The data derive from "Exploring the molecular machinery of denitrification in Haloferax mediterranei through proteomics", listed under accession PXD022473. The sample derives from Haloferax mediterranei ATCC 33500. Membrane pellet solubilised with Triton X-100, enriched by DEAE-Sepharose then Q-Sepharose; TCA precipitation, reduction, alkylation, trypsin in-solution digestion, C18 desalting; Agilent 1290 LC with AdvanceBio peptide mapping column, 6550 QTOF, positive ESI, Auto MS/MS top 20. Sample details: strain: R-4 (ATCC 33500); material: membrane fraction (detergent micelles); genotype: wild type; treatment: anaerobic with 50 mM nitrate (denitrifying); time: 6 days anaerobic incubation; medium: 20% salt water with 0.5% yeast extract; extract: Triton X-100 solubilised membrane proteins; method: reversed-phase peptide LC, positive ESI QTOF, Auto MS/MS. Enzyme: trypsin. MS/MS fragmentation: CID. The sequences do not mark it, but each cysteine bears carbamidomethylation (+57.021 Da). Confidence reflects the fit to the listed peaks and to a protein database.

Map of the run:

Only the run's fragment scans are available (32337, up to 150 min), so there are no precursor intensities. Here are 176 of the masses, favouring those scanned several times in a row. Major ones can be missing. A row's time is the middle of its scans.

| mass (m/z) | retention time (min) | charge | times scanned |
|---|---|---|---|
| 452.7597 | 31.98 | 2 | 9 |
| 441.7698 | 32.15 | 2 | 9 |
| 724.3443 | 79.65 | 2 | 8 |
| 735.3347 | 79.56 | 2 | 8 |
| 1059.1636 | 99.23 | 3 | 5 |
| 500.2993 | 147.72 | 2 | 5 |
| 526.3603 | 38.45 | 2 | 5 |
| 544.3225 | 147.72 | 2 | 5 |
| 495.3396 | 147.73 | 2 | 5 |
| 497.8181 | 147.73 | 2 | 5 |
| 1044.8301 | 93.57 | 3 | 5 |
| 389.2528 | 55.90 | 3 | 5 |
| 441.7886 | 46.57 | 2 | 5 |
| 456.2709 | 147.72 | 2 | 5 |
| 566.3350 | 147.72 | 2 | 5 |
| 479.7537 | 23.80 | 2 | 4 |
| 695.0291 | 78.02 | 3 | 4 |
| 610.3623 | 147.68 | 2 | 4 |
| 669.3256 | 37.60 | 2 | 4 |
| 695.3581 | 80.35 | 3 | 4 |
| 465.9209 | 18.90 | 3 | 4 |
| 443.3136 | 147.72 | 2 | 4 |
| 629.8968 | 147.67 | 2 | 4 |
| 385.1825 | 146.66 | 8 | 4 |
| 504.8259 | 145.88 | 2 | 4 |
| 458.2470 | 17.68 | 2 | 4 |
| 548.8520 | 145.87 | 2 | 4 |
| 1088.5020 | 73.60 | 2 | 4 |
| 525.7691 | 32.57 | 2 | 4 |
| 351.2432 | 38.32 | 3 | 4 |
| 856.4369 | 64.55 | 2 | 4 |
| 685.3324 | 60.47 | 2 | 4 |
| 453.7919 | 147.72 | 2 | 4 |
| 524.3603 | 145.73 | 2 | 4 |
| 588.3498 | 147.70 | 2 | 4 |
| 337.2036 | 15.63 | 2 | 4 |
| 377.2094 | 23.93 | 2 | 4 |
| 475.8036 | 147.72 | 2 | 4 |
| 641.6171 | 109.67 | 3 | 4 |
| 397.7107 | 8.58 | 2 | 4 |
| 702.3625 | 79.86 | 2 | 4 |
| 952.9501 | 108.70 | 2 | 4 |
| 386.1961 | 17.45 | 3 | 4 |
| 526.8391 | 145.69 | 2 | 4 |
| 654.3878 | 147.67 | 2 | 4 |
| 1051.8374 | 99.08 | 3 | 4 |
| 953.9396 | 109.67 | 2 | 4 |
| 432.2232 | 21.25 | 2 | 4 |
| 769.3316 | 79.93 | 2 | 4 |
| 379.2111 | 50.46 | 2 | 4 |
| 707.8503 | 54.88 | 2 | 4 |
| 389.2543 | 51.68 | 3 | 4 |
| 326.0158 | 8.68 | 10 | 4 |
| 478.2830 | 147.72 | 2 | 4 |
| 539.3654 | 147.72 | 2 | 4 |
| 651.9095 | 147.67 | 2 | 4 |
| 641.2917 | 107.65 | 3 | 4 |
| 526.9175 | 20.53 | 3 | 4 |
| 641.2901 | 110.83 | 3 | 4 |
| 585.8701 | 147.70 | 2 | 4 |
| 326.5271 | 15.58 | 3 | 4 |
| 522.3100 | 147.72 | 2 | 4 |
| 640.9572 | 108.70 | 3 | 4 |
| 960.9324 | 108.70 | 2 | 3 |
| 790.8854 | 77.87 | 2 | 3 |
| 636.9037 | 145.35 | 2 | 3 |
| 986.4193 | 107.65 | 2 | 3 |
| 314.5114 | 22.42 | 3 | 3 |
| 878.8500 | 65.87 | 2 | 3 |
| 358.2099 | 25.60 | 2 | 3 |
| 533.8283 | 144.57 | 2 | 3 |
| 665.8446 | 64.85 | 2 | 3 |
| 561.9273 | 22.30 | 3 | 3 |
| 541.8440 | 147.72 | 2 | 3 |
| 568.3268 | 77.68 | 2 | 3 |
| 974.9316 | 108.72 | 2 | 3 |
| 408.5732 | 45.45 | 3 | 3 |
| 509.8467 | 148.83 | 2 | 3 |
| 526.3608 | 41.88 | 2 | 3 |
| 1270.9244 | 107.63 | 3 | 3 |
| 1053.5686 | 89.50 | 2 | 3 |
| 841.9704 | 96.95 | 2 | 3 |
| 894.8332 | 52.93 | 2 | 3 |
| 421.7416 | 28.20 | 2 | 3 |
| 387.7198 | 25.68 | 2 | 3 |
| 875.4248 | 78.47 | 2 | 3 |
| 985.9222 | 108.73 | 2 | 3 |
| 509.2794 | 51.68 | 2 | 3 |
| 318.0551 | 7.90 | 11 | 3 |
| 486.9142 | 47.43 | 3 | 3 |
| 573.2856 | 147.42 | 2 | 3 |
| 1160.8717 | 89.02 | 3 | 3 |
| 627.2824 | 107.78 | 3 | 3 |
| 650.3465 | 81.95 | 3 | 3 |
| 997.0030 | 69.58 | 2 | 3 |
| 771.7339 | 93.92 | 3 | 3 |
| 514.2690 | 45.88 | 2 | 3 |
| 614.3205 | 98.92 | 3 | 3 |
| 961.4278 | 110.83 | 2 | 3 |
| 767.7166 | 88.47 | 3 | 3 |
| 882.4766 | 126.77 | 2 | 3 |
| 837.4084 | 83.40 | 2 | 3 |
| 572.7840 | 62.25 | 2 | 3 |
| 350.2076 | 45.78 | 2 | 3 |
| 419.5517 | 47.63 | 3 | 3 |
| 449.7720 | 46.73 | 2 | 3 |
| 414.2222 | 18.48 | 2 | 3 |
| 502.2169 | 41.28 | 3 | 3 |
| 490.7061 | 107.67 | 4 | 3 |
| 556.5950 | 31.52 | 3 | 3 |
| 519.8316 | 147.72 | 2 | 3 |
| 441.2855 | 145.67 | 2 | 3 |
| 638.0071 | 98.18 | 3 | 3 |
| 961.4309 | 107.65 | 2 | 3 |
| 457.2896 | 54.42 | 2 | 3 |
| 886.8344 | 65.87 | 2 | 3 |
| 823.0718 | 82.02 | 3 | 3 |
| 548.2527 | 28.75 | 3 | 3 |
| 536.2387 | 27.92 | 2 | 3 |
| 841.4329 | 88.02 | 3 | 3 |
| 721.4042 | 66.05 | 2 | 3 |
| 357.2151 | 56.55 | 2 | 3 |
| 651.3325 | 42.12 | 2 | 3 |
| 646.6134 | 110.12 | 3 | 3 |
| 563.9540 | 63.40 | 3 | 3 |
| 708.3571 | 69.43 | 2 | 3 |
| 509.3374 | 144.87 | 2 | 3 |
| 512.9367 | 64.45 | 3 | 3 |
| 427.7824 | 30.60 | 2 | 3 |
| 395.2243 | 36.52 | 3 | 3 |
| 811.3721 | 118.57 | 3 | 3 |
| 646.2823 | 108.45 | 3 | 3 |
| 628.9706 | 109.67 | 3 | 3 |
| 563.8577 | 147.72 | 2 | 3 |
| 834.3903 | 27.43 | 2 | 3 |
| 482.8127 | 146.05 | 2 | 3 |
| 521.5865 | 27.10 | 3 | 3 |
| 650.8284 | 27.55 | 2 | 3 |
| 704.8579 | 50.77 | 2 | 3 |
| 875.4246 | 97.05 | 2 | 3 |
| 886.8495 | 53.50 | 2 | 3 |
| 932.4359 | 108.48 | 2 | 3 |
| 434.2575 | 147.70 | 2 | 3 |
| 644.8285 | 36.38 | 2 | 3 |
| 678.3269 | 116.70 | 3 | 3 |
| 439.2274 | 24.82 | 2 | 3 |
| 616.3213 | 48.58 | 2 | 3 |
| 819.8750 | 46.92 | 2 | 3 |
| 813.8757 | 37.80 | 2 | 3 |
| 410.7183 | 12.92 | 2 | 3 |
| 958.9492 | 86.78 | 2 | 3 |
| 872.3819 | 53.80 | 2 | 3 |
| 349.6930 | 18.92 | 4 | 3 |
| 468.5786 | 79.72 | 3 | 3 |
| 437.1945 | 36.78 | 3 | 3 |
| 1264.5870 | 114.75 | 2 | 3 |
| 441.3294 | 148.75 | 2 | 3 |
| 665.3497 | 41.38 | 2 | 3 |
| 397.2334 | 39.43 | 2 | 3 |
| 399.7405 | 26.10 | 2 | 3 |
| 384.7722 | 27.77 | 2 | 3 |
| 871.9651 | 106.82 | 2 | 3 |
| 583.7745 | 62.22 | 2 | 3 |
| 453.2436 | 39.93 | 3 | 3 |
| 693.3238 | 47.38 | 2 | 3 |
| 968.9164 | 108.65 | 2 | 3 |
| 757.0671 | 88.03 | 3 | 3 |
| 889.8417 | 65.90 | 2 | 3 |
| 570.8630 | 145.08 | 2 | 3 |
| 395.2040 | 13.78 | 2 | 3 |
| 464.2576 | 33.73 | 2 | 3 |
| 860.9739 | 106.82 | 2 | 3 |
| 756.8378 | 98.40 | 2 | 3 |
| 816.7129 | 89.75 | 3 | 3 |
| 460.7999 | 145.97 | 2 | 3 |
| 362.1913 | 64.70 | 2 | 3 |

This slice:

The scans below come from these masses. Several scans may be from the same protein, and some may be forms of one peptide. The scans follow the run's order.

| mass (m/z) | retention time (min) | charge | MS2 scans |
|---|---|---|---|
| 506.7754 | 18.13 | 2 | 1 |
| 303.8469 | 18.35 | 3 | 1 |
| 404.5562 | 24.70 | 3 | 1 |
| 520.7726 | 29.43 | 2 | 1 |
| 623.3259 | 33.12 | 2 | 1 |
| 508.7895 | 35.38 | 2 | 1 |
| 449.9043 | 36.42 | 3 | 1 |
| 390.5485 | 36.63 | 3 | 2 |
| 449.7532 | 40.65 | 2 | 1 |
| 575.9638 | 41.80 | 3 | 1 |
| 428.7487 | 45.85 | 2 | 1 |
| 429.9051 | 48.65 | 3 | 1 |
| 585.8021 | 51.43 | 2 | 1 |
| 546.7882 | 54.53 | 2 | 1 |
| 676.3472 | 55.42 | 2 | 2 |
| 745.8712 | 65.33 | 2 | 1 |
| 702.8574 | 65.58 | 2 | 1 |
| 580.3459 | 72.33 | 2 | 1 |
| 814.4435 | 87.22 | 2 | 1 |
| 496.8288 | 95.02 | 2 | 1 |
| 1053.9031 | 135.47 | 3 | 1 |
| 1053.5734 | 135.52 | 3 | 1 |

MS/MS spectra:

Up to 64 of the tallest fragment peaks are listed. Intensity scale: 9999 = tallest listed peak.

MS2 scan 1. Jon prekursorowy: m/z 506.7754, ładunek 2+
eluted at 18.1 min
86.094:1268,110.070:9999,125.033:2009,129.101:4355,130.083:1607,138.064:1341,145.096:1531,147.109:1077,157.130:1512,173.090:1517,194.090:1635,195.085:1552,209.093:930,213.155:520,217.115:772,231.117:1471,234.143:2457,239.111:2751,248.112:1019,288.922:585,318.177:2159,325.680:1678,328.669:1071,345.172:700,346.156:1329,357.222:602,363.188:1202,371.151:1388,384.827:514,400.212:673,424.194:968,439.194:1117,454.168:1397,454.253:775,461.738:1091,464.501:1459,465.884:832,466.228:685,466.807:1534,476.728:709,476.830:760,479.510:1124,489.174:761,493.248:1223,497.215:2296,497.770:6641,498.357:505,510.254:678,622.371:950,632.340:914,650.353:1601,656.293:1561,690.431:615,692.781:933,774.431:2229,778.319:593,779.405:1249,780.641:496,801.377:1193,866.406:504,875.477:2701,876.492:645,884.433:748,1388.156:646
Candidate peptides:
#1 HTANLIESK, 99%
Source protein: Uncharacterized protein (HFX_1293, I3R445)
Peak annotations: 110.07 = imm H; 497.77 = precursor-H2O++; 129.10 = y1-H2O; 239.11 = b2; 875.48 = y8; 234.14 = y2; 774.43 = y7; 325.68 = b6++; 130.08 = y1-NH3; 650.35 = b6; 145.10 = TA-CO internal; 173.09 = TA internal; 346.16 = y3-NH3; 86.09 = imm L/I; 779.41 = b7; 363.19 = y3; 147.11 = y1; 424.19 = b4; 632.34 = b6-H2O; 217.12 = y2-NH3; 345.17 = y3-H2O

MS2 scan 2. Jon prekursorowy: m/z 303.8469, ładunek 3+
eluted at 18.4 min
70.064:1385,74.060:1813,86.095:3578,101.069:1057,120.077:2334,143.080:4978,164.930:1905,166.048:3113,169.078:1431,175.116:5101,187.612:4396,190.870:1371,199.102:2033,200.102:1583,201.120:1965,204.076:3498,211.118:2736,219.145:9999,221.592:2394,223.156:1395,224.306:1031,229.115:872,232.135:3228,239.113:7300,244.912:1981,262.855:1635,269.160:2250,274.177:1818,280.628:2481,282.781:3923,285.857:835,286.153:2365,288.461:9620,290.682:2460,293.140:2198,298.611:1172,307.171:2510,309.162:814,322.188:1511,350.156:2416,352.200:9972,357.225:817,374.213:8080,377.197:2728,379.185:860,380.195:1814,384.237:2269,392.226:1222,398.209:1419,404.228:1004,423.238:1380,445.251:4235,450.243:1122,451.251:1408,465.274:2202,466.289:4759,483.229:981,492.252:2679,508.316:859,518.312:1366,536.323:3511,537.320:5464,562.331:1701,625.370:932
Candidate peptides:
#1 THLLAAQR, 98%
Source protein: ATPase AAA (moxR4, I3R418)
Peak annotations: 352.20 = b3; 374.21 = y3; 239.11 = b2; 175.12 = y1; 187.61 = y3++; 445.25 = y4; 86.10 = imm L/I; 536.32 = b5; 211.12 = a2; 286.15 = y2-NH3; 465.27 = b4; 74.06 = a1; 518.31 = b5-H2O

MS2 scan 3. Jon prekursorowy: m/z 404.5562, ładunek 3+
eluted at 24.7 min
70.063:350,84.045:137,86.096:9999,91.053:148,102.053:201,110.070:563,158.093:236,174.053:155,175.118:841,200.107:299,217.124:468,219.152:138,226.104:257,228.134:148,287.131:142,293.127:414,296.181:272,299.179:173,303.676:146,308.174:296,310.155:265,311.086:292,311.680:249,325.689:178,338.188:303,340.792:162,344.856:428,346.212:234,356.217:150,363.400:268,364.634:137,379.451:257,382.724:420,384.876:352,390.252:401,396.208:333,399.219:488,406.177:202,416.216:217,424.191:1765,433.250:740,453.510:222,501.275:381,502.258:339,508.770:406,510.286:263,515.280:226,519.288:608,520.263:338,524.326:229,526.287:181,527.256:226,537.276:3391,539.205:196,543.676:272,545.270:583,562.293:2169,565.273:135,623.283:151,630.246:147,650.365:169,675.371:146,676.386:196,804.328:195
Relative to scan 1, this peptide measures about 199.11 Da heavier. The peaks in common include scan 1's b4, b6 and b6++. Moved by the same mass: scan 1's y2 to 433.25 (y3 here), y3 to 562.29 (y4 here).
Candidate peptides:
#1 HTANLIESK[Carbamyl]R, 90%
Source protein: Uncharacterized protein (HFX_1293, I3R445)
Peak annotations: 86.10 = imm L/I; 537.28 = b5; 562.29 = y4; 424.19 = b4; 175.12 = y1; 433.25 = y3; 545.27 = y4-NH3; 110.07 = imm H; 338.19 = y5++; 310.16 = b3; 158.09 = y1-NH3; 406.18 = b4-H2O; 325.69 = b6++; 650.37 = b6; 356.22 = LIE internal; 228.13 = NL internal; 675.37 = y5; 84.05 = imm E-H2O

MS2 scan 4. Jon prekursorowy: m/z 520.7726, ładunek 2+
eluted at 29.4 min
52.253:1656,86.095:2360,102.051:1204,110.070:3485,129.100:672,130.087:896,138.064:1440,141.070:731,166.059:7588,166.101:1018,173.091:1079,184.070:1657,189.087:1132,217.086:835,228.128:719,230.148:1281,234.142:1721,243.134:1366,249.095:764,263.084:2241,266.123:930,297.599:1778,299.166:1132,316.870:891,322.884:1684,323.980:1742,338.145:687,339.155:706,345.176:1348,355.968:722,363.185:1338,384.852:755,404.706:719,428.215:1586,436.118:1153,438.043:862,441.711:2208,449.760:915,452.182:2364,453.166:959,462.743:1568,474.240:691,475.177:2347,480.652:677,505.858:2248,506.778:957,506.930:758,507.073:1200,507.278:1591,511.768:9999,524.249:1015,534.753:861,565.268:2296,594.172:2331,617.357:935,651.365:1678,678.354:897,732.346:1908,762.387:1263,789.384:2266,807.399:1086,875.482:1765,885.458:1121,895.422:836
Against scan 1, this peptide measures about 27.99 Da heavier. Recurring here: that scan's y2, y3 and y8. Shifted by that mass: that scan's b4 to 452.18, b6 to 678.35, b7 to 807.40.
Candidate peptides:
#1 [Formyl]-HTANLIESK, 85%
Source protein: Uncharacterized protein (HFX_1293, I3R445)
Peak annotations: 511.77 = precursor-H2O++; 166.06 = b1; 110.07 = imm H; 452.18 = b4; 86.10 = imm L/I; 565.27 = b5; 789.38 = b7-H2O; 875.48 = y8; 234.14 = y2; 138.06 = a1; 243.13 = IE internal; 345.18 = y3-H2O; 363.19 = y3; 807.40 = b7; 173.09 = TA internal; 678.35 = b6; 130.09 = y1-NH3; 249.10 = b2-H2O; 338.15 = b3; 129.10 = y1-H2O

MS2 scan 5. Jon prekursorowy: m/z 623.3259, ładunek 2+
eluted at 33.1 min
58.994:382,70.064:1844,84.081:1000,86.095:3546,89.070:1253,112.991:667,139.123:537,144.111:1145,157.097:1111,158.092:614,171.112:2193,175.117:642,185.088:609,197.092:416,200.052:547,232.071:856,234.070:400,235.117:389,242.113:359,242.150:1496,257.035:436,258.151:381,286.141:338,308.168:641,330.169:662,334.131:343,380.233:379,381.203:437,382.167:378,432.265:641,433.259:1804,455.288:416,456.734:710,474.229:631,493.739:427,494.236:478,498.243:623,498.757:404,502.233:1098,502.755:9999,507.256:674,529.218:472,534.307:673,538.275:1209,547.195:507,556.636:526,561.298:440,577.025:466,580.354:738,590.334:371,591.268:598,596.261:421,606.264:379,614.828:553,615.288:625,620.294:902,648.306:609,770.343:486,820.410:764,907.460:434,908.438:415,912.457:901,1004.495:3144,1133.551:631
Candidate peptides:
#1 IGAPSSIEQSTR, 99%
Source protein: Efflux protein, MATE family (matE, I3R728)
Peak annotations: 502.76 = y9++; 86.10 = imm L/I; 1004.50 = y9; 171.11 = b2; 70.06 = imm P; 242.15 = b3; 538.28 = y10++; 620.29 = y5; 820.41 = y7; 175.12 = y1; 474.23 = y4-NH3; 158.09 = y1-NH3; 494.24 = y9-NH3++; 907.46 = y8; 493.74 = y9-H2O++

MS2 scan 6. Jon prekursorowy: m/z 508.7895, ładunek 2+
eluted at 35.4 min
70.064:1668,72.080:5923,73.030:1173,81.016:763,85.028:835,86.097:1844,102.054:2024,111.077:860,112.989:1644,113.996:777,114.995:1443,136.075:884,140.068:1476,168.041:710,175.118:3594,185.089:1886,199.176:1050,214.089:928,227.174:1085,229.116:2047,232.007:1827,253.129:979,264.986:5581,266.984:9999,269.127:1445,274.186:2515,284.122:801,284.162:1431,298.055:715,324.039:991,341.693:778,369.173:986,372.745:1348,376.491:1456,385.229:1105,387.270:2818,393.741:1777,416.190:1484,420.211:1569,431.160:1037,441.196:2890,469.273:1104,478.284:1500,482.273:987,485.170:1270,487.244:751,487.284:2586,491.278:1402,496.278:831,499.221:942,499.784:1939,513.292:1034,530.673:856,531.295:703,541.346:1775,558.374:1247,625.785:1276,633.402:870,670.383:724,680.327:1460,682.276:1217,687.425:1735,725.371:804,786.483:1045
Candidate peptides:
#1 ETVEK[Carbamyl]IVR, 90%
Source protein: Efflux protein, MATE family (matE, I3R728)
Peak annotations: 72.08 = imm V; 175.12 = y1; 441.20 = b4-H2O; 387.27 = y3; 274.19 = y2; 102.05 = a1; 499.78 = precursor-H2O++; 86.10 = imm L/I; 393.74 = y6++; 541.35 = y4-NH3; 558.37 = y4; 385.23 = y6-NH3++; 786.48 = y6; 725.37 = b6-H2O; 670.38 = y5-NH3

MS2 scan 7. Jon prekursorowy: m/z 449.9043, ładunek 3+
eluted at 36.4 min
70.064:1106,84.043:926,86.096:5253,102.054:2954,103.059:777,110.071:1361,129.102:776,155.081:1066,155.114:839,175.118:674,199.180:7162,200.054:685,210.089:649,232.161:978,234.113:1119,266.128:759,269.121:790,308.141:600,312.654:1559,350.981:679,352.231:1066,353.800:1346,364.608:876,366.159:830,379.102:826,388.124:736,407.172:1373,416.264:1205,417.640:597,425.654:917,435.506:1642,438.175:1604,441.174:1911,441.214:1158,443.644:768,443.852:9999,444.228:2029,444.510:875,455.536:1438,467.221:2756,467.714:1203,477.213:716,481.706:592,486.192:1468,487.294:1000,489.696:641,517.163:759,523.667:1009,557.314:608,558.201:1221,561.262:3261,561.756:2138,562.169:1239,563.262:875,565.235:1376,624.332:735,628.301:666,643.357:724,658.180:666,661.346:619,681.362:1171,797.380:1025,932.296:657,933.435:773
Candidate peptides:
#1 LITSHDTLYER, 98%
Source protein: GTPase HflX (hflX, I3R4H4)
Peak annotations: 199.18 = a2; 86.10 = imm L/I; 561.26 = y9++; 102.05 = imm E; 467.22 = y3; 444.23 = precursor-NH3+++; 110.07 = imm H; 234.11 = y3++; 84.04 = imm E-H2O; 933.44 = y7; 175.12 = y1

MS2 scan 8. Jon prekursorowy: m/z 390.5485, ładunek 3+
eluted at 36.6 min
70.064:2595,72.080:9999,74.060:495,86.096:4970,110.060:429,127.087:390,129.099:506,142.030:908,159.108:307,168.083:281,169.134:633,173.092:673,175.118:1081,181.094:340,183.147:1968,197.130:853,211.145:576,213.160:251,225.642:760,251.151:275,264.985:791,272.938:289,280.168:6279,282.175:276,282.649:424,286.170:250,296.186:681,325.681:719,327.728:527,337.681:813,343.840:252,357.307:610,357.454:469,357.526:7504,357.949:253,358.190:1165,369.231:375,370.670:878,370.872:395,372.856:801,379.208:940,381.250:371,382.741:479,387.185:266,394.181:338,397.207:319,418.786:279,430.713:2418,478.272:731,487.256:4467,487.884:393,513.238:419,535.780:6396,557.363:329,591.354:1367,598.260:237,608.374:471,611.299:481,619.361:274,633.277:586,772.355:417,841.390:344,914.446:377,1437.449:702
Candidate peptides:
#1 VPIADDIRDR, 99%
Source protein: ATPase AAA (moxR4, I3R418)
Peak annotations: 72.08 = imm V; 357.53 = y9+++; 535.78 = y9++; 280.17 = y4++; 86.10 = imm L/I; 487.26 = y8++; 70.06 = imm P; 430.71 = y7++; 183.15 = PI-CO internal; 175.12 = y1; 197.13 = b2; 337.68 = y5++; 169.13 = a2; 211.15 = PI internal; 611.30 = b6; 772.36 = y6-NH3; 381.25 = b4; 397.21 = PIAD internal

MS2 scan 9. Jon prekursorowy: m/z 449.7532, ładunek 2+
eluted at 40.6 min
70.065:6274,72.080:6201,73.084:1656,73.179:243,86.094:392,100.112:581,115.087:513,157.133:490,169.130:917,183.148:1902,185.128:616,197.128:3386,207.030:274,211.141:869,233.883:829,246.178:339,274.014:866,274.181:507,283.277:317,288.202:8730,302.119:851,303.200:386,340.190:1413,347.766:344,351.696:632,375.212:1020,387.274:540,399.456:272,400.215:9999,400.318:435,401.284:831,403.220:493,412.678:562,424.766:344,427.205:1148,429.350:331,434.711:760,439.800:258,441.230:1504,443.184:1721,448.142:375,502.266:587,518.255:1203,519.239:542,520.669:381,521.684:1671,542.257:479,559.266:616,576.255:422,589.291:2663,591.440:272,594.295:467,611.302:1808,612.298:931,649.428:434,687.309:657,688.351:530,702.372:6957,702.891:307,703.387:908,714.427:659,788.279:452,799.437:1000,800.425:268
Against scan 8, the neutral mass is about 271.13 Da lighter. Shared peaks include that scan's b2 and b6. Moved by the same mass, divided by the ion's charge: that scan's y8++ to 351.70 (y6++ here), y9++ to 400.22 (y7++ here).
Candidate peptides:
#1 VPIADDIR, 99%
Source protein: ATPase AAA (moxR4, I3R418)
Peak annotations: 400.22 = y7++; 288.20 = y2; 702.37 = y6; 70.07 = imm P; 72.08 = imm V; 197.13 = b2; 589.29 = y5; 611.30 = b6; 518.26 = y4; 799.44 = y7; 169.13 = a2; 351.70 = y6++; 185.13 = IA internal; 157.13 = IA-CO internal; 86.09 = imm L/I

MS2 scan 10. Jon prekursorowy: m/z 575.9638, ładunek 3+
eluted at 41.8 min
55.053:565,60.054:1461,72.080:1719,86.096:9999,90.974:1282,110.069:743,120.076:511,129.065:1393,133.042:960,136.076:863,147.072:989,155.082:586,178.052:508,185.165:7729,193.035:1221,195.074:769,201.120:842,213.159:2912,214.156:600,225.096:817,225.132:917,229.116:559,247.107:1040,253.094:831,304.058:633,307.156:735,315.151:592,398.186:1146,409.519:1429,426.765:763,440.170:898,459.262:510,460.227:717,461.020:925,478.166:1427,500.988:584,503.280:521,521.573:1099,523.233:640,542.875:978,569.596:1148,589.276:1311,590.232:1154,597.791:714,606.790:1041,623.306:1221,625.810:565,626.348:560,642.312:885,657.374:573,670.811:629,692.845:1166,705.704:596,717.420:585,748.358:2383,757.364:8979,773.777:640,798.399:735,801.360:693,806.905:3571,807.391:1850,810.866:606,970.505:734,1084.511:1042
Candidate peptides:
#1 IVETAQDHDTLSQLR, 99%
Source protein: ABC transporter substrate-binding protein (HFX_2306, I3R6Y3)
Peak annotations: 86.10 = imm L/I; 757.36 = b7; 185.17 = a2; 806.91 = y14++; 213.16 = b2; 748.36 = y13-H2O++; 72.08 = imm V; 692.85 = y12++; 1084.51 = y9; 606.79 = y10++; 642.31 = y11++; 201.12 = LS internal; 110.07 = imm H; 798.40 = y14-NH3++; 597.79 = y10-H2O++; 717.42 = y6; 229.12 = VE internal; 503.28 = y4

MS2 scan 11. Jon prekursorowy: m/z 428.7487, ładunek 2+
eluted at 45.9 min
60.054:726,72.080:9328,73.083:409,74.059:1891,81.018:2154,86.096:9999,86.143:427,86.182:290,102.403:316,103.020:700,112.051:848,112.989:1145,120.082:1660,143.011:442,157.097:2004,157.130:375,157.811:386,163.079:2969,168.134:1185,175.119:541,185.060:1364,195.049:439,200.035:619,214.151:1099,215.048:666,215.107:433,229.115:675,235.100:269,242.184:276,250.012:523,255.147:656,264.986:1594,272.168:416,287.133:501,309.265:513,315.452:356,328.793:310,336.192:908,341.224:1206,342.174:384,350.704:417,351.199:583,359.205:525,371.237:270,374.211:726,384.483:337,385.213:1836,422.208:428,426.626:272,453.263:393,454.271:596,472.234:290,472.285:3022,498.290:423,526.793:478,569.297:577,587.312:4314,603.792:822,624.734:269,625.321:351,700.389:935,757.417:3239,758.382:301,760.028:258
Candidate peptides:
#1 VGIDLSPR, 99%
Source protein: Efflux protein, MATE family (matE, I3R728)
Peak annotations: 86.10 = imm L/I; 72.08 = imm V; 587.31 = y5; 757.42 = y7; 472.29 = y4; 157.10 = b2; 385.21 = b4; 700.39 = y6; 229.12 = ID internal; 255.15 = y2-NH3; 454.27 = y4-H2O; 569.30 = y5-H2O; 175.12 = y1; 359.21 = y3; 498.29 = b5; 350.70 = y6++; 272.17 = y2; 73.08 = imm V 13C; 342.17 = y3-NH3; 242.18 = a3

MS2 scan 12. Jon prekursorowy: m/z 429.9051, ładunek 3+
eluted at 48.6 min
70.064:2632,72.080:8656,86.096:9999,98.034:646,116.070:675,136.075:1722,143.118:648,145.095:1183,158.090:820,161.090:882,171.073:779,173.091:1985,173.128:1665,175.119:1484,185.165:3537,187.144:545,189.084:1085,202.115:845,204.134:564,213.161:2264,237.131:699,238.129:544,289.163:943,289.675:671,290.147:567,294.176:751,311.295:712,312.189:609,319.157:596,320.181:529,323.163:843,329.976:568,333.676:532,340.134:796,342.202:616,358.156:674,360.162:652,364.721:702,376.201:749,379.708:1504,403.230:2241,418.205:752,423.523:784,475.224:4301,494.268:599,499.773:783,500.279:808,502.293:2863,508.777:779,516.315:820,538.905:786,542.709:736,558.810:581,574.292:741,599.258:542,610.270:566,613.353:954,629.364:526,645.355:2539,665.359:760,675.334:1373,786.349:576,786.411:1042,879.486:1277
Candidate peptides:
#1 ATVHTLYVIDR, 99%
Source protein: Universal stress protein (usp26, I3R9Z5)
Peak annotations: 86.10 = imm L/I; 72.08 = imm V; 185.17 = VI-CO internal; 502.29 = y4; 213.16 = VI internal; 403.23 = y3; 173.09 = b2; 136.08 = imm Y; 175.12 = y1; 879.49 = y7; 145.10 = a2; 786.41 = b7; 202.12 = y3++; 158.09 = y1-NH3; 500.28 = y8-H2O++ 13C; 499.77 = y8-H2O++; 508.78 = y8++; 665.36 = y5; 237.13 = VH internal; 290.15 = y2

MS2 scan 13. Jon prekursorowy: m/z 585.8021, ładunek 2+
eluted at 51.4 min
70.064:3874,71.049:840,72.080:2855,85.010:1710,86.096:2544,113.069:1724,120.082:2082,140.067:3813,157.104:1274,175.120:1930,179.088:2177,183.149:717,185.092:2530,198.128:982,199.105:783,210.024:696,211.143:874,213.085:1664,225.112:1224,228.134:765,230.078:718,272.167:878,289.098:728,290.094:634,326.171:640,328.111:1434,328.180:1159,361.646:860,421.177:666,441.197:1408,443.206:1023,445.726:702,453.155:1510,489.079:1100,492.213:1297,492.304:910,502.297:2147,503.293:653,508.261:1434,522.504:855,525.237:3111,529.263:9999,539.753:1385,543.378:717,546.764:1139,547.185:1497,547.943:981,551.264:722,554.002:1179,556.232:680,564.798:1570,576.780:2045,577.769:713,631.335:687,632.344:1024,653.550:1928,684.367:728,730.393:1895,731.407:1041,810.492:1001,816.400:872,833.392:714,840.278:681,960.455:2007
Candidate peptides:
#1 LPDDVEVIDR, 99%
Source protein: GTPase HflX (hflX, I3R4H4)
Peak annotations: 529.26 = y9++; 70.06 = imm P; 72.08 = imm V; 86.10 = imm L/I; 502.30 = y4; 960.46 = y8; 175.12 = y1; 328.11 = PDD internal; 441.20 = b4; 211.14 = b2; 183.15 = a2; 631.34 = y5; 326.17 = b3

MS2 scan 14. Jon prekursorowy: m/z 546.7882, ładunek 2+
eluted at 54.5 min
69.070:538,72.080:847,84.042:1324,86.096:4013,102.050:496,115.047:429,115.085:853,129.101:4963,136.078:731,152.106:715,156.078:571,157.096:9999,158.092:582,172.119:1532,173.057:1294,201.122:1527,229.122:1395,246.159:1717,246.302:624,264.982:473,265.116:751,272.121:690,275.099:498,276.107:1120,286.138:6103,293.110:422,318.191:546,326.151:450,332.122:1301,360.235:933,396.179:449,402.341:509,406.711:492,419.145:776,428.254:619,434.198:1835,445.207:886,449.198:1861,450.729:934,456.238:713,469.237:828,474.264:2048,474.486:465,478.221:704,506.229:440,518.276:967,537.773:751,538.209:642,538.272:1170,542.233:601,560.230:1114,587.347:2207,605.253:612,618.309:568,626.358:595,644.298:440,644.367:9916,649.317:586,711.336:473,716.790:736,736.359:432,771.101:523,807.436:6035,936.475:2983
Candidate peptides:
#1 GVEYGLDIAR, 99%
Source protein: Universal stress protein (usp26, I3R9Z5)
Peak annotations: 157.10 = b2; 644.37 = y6; 286.14 = b3; 807.44 = y7; 129.10 = a2; 86.10 = imm L/I; 936.48 = y8; 587.35 = y5; 474.26 = y4; 449.20 = b4; 246.16 = y2; 538.27 = precursor-NH3++; 518.28 = y9++; 72.08 = imm V; 265.12 = EY-CO internal; 537.77 = precursor-H2O++; 136.08 = imm Y; 626.36 = y6-H2O; 158.09 = y1-NH3; 275.10 = EY-H2O internal; 506.23 = b5; 293.11 = EY internal

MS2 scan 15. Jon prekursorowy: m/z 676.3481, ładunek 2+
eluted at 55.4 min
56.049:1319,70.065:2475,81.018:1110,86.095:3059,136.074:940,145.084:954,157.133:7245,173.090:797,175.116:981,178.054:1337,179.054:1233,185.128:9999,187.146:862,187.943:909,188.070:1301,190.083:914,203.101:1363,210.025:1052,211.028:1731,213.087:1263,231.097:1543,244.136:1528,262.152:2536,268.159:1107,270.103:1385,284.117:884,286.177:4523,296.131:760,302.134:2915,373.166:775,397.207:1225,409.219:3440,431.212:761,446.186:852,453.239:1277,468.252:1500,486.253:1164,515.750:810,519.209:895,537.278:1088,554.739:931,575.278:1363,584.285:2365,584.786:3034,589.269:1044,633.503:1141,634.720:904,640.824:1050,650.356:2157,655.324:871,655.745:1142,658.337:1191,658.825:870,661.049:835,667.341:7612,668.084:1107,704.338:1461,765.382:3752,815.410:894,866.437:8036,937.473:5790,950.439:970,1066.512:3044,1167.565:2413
Candidate peptides:
#1 ALTEATDLQFSR, 99%
Source protein: ATPase AAA (moxR4, I3R418)
Peak annotations: 185.13 = b2; 866.44 = y7; 667.34 = precursor-H2O++; 157.13 = a2; 937.47 = y8; 286.18 = b3; 765.38 = y6; 409.22 = y3; 86.10 = imm L/I; 1066.51 = y9; 584.79 = y10++ 13C; 302.13 = TEA internal; 262.15 = y2; 1167.57 = y10; 584.29 = y10++; 650.36 = y5; 231.10 = TE internal; 244.14 = y2-H2O; 468.25 = b5-H2O; 203.10 = TE-CO internal; 575.28 = y10-H2O++; 213.09 = TE-H2O internal; 397.21 = b4-H2O; 486.25 = b5; 537.28 = y4; 640.82 = y11++; 175.12 = y1; 815.41 = b8; 173.09 = AT internal

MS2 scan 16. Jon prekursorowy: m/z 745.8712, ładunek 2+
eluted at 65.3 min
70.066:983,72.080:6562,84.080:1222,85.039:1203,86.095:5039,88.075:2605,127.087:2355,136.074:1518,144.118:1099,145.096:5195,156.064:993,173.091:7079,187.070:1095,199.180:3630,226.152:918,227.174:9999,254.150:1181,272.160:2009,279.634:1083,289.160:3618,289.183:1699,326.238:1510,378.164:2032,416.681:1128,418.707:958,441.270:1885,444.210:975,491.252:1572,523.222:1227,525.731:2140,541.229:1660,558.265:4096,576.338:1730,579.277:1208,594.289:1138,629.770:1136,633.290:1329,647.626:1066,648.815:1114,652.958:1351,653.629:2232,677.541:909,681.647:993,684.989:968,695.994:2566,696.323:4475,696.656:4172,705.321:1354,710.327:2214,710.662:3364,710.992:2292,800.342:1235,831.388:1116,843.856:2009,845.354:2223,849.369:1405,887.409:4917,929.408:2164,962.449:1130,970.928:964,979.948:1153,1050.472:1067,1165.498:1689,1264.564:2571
Candidate peptides:
#1 ILVDYPELDEER, 90%
Source protein: ATPase AAA (moxR4, I3R418)
Peak annotations: 227.17 = b2; 72.08 = imm V; 86.10 = imm L/I; 887.41 = y7; 199.18 = a2; 1264.56 = y10; 378.16 = VDY internal; 441.27 = b4; 1165.50 = y9; 491.25 = LVDY internal; 136.07 = imm Y; 326.24 = b3; 1050.47 = y8; 70.07 = imm P; 444.21 = y7++

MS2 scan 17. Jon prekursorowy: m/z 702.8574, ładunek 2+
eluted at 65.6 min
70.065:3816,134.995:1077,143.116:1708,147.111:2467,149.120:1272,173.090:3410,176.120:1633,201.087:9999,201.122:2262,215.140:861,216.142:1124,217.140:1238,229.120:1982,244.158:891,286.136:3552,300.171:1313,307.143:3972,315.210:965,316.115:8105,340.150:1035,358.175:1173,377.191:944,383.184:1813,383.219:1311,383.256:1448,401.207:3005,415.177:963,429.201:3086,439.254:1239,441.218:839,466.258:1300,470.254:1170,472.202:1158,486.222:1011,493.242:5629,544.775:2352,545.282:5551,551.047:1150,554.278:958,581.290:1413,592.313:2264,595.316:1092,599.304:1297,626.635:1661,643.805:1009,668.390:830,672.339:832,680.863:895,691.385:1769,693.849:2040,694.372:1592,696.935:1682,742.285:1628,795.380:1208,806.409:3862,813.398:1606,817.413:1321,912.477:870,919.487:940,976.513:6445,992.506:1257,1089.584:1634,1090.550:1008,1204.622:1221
Candidate peptides:
#1 AEDLGLDVVSVCK, 99%
Source protein: Universal stress protein (usp26, I3R9Z5)
Peak annotations: 201.09 = b2; 316.12 = b3; 976.51 = y9; 493.24 = y4; 307.14 = y2; 806.41 = y7; 173.09 = a2; 429.20 = b4; 401.21 = a4; 147.11 = y1; 592.31 = y5; 201.12 = DL-CO internal; 693.85 = precursor-H2O++; 229.12 = DL internal; 691.39 = y6; 1089.58 = y10; 813.40 = b8; 581.29 = b6-H2O; 599.30 = b6; 1204.62 = y11; 795.38 = b8-H2O; 486.22 = b5; 919.49 = y8; 912.48 = b9

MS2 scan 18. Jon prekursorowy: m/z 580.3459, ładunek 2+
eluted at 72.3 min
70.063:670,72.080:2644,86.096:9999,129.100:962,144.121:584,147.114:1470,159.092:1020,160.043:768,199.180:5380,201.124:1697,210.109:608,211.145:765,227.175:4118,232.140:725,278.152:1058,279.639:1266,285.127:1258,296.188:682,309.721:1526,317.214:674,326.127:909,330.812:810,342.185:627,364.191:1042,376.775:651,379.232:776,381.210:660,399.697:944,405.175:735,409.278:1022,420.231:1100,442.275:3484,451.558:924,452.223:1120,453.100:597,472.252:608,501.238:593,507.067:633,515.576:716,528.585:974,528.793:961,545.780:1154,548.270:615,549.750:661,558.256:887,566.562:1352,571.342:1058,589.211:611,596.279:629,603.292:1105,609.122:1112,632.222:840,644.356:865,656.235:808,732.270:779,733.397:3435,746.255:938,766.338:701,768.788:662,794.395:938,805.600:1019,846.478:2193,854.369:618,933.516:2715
Candidate peptides:
#1 LLSLYQPLGR, 99%
Source protein: Glycosyl transferase (rfaG, I3R4X8)
Peak annotations: 86.10 = imm L/I; 199.18 = a2; 227.18 = b2; 442.28 = y4; 733.40 = y6; 933.52 = y8; 846.48 = y7; 201.12 = LS internal; 571.34 = precursor-H2O++; 409.28 = b4-H2O; 211.15 = PL internal; 232.14 = y2; 70.06 = imm P

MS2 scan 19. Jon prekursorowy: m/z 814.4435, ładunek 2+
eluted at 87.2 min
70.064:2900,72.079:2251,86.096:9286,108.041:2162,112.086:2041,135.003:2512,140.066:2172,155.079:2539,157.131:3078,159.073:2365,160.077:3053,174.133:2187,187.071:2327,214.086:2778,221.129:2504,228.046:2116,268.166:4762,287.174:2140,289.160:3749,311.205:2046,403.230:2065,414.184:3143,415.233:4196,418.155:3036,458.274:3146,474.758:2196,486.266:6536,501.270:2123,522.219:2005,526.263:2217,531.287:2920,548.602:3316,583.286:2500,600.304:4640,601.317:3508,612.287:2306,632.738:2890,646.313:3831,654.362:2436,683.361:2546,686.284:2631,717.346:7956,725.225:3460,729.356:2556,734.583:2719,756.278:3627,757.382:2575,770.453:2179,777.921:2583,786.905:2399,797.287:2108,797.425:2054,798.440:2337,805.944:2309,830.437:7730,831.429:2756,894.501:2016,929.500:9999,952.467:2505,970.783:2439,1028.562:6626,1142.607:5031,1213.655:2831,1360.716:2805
Candidate peptides:
#1 GPIFANVVLADEINR, 99%
Source protein: ATPase AAA (moxR4, I3R418)
Peak annotations: 929.50 = y8; 86.10 = imm L/I; 717.35 = y6; 830.44 = y7; 1028.56 = y9; 486.27 = b5; 1142.61 = y10; 268.17 = b3; 600.30 = b6; 415.23 = b4; 646.31 = y5; 289.16 = y2; 458.27 = a5; 531.29 = y4; 70.06 = imm P; 1213.66 = y11; 1360.72 = y12; 155.08 = b2; 583.29 = b6-NH3; 798.44 = b8; 187.07 = AD internal; 805.94 = precursor-NH3++; 72.08 = imm V; 770.45 = a8; 112.09 = imm R-NH3; 894.50 = b9-NH3

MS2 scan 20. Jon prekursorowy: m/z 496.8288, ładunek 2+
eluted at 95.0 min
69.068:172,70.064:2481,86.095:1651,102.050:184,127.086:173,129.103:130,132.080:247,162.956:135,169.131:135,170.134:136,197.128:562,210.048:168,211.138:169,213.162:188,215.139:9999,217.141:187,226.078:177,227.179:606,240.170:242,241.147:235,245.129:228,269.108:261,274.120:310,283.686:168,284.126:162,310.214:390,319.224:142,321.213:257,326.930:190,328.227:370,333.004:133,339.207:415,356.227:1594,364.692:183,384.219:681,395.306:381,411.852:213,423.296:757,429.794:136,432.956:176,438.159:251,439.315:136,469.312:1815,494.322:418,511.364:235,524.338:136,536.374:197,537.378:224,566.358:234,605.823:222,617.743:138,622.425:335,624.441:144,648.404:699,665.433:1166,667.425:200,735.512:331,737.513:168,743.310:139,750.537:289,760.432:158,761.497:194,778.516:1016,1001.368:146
Candidate peptides:
#1 LAK[Carbamyl]IPVLPV, 70%
#2 [Carbamyl]-LAKIPVLPV, 15%
These differ only in where the modification sits.
Source protein: Universal stress protein (usp26, I3R9Z5)
Peak annotations (top candidate): 215.14 = y2; 70.06 = imm P; 469.31 = b4; 86.10 = imm L/I; 356.23 = b3; 665.43 = b6; 778.52 = b7; 423.30 = IPVL internal; 648.40 = b6-NH3; 197.13 = y2-H2O; 310.21 = y3-H2O; 761.50 = b7-NH3; 283.69 = b5++; 524.34 = y5

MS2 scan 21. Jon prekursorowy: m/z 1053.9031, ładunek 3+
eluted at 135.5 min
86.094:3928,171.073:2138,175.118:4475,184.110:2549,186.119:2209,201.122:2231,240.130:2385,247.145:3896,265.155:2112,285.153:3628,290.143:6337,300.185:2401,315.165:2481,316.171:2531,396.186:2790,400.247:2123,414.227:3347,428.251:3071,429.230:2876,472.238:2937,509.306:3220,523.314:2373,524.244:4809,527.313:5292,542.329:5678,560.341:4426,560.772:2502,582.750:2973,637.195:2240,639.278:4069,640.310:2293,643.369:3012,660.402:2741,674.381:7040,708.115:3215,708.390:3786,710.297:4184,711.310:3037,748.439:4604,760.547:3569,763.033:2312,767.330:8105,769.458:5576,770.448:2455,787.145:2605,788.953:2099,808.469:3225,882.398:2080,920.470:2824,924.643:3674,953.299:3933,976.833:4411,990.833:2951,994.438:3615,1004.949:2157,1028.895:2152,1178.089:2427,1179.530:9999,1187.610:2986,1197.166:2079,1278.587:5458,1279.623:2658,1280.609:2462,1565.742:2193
Candidate peptides:
#1 LNSLVFLPAIGLAQGVSTVVGQNLGADYADR as its M+1 isotope, 90%
Source protein: Efflux protein, MATE family (matE, I3R728)
Peak annotations: 1179.53 = y11; 767.33 = y7; 674.38 = b6; 290.14 = y2; 769.46 = b7-H2O; 1278.59 = y12; 527.31 = b5; 524.24 = y4; 175.12 = y1; 710.30 = y6; 639.28 = y5; 86.09 = imm L/I; 285.15 = QGV internal; 994.44 = y9; 509.31 = b5-H2O; 428.25 = b4; 315.17 = b3; 770.45 = b7-NH3; 1178.09 = y24-NH3++; 1565.74 = y15

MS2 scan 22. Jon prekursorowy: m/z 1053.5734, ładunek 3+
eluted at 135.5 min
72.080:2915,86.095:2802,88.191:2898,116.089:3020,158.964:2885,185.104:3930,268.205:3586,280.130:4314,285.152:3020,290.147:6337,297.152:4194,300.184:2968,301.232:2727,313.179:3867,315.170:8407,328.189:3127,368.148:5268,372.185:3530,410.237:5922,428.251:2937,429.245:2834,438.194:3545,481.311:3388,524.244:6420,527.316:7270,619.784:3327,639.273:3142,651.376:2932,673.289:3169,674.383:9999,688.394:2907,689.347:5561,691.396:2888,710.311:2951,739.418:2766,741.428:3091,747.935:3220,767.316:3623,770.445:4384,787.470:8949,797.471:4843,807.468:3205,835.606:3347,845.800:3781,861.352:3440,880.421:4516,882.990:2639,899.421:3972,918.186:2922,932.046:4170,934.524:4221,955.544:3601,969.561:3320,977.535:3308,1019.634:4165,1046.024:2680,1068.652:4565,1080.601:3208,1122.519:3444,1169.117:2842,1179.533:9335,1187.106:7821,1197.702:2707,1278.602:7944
Candidate peptides:
#1 LNSLVFLPAIGLAQGVSTVVGQNLGADYADR, 90%
Source protein: Efflux protein, MATE family (matE, I3R728)
Peak annotations: 674.38 = b6; 1179.53 = y11; 787.47 = b7; 315.17 = b3; 1278.60 = y12; 527.32 = b5; 524.24 = y4; 290.15 = y2; 410.24 = b4-H2O; 689.35 = y13++; 1068.65 = b10; 880.42 = y8; 770.45 = b7-NH3; 297.15 = b3-H2O; 955.54 = b9; 372.19 = QGVS internal; 1122.52 = y10; 639.27 = y5; 710.31 = y6; 428.25 = b4; 72.08 = imm V; 86.10 = imm L/I; 1046.02 = y21++

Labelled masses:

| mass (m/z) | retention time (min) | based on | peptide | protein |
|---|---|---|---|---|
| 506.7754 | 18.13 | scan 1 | HTANLIESK | Uncharacterized protein (I3R445) |
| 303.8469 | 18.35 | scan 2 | THLLAAQR | moxR4 |
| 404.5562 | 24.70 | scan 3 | HTANLIESK[Carbamyl]R | Uncharacterized protein (I3R445) |
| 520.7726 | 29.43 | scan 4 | [Formyl]-HTANLIESK | Uncharacterized protein (I3R445) |
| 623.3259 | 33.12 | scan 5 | IGAPSSIEQSTR | matE |
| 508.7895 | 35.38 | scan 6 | ETVEK[Carbamyl]IVR | matE |
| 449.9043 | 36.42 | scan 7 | LITSHDTLYER | hflX |
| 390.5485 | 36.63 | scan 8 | VPIADDIRDR | moxR4 |
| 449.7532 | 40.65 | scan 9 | VPIADDIR | moxR4 |
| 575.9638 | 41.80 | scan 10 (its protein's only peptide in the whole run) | IVETAQDHDTLSQLR | ABC transporter substrate-binding protein (I3R6Y3) (rests on one peptide) |
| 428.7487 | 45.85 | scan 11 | VGIDLSPR | matE |
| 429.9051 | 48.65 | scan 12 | ATVHTLYVIDR | usp26 |
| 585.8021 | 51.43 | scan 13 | LPDDVEVIDR | hflX |
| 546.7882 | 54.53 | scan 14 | GVEYGLDIAR | usp26 |
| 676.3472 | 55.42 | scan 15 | ALTEATDLQFSR | moxR4 |
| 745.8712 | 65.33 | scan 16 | ILVDYPELDEER | moxR4 |
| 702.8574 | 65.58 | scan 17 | AEDLGLDVVSVCK | usp26 |
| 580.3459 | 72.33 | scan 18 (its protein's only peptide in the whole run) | LLSLYQPLGR | rfaG (rests on one peptide) |
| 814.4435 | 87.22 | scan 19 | GPIFANVVLADEINR | moxR4 |
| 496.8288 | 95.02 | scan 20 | LAK[Carbamyl]IPVLPV (site uncertain) | usp26 |
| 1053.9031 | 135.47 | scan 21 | LNSLVFLPAIGLAQGVSTVVGQNLGADYADR as its M+1 isotope | matE |
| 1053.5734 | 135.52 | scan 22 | LNSLVFLPAIGLAQGVSTVVGQNLGADYADR | matE |

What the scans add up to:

- Scans 1, 3 and 4: 2 peptides of Uncharacterized protein (HFX_1293, I3R445). These scans cover residues 7-16 of its 67 residues.
- Scans 2, 8, 9, 15, 16 and 19: 6 peptides of ATPase AAA (moxR4, I3R418). These scans cover residues 97-108, 140-154, 214-225, 247-254 and 259-268 of its 349 residues.
- Scans 5, 6, 11, 21 and 22: 4 peptides of Efflux protein, MATE family (matE, I3R728). These scans cover residues 248-255, 262-281 and 317-347 of its 494 residues.
- Scans 7 and 13: 2 peptides of GTPase HflX (hflX, I3R4H4). These scans cover residues 85-94 and 300-310 of its 431 residues.
- Scans 12, 14, 17 and 20: 4 peptides of Universal stress protein (usp26, I3R9Z5). These scans cover residues 18-27, 31-41, 75-87 and 132-140 of its 140 residues.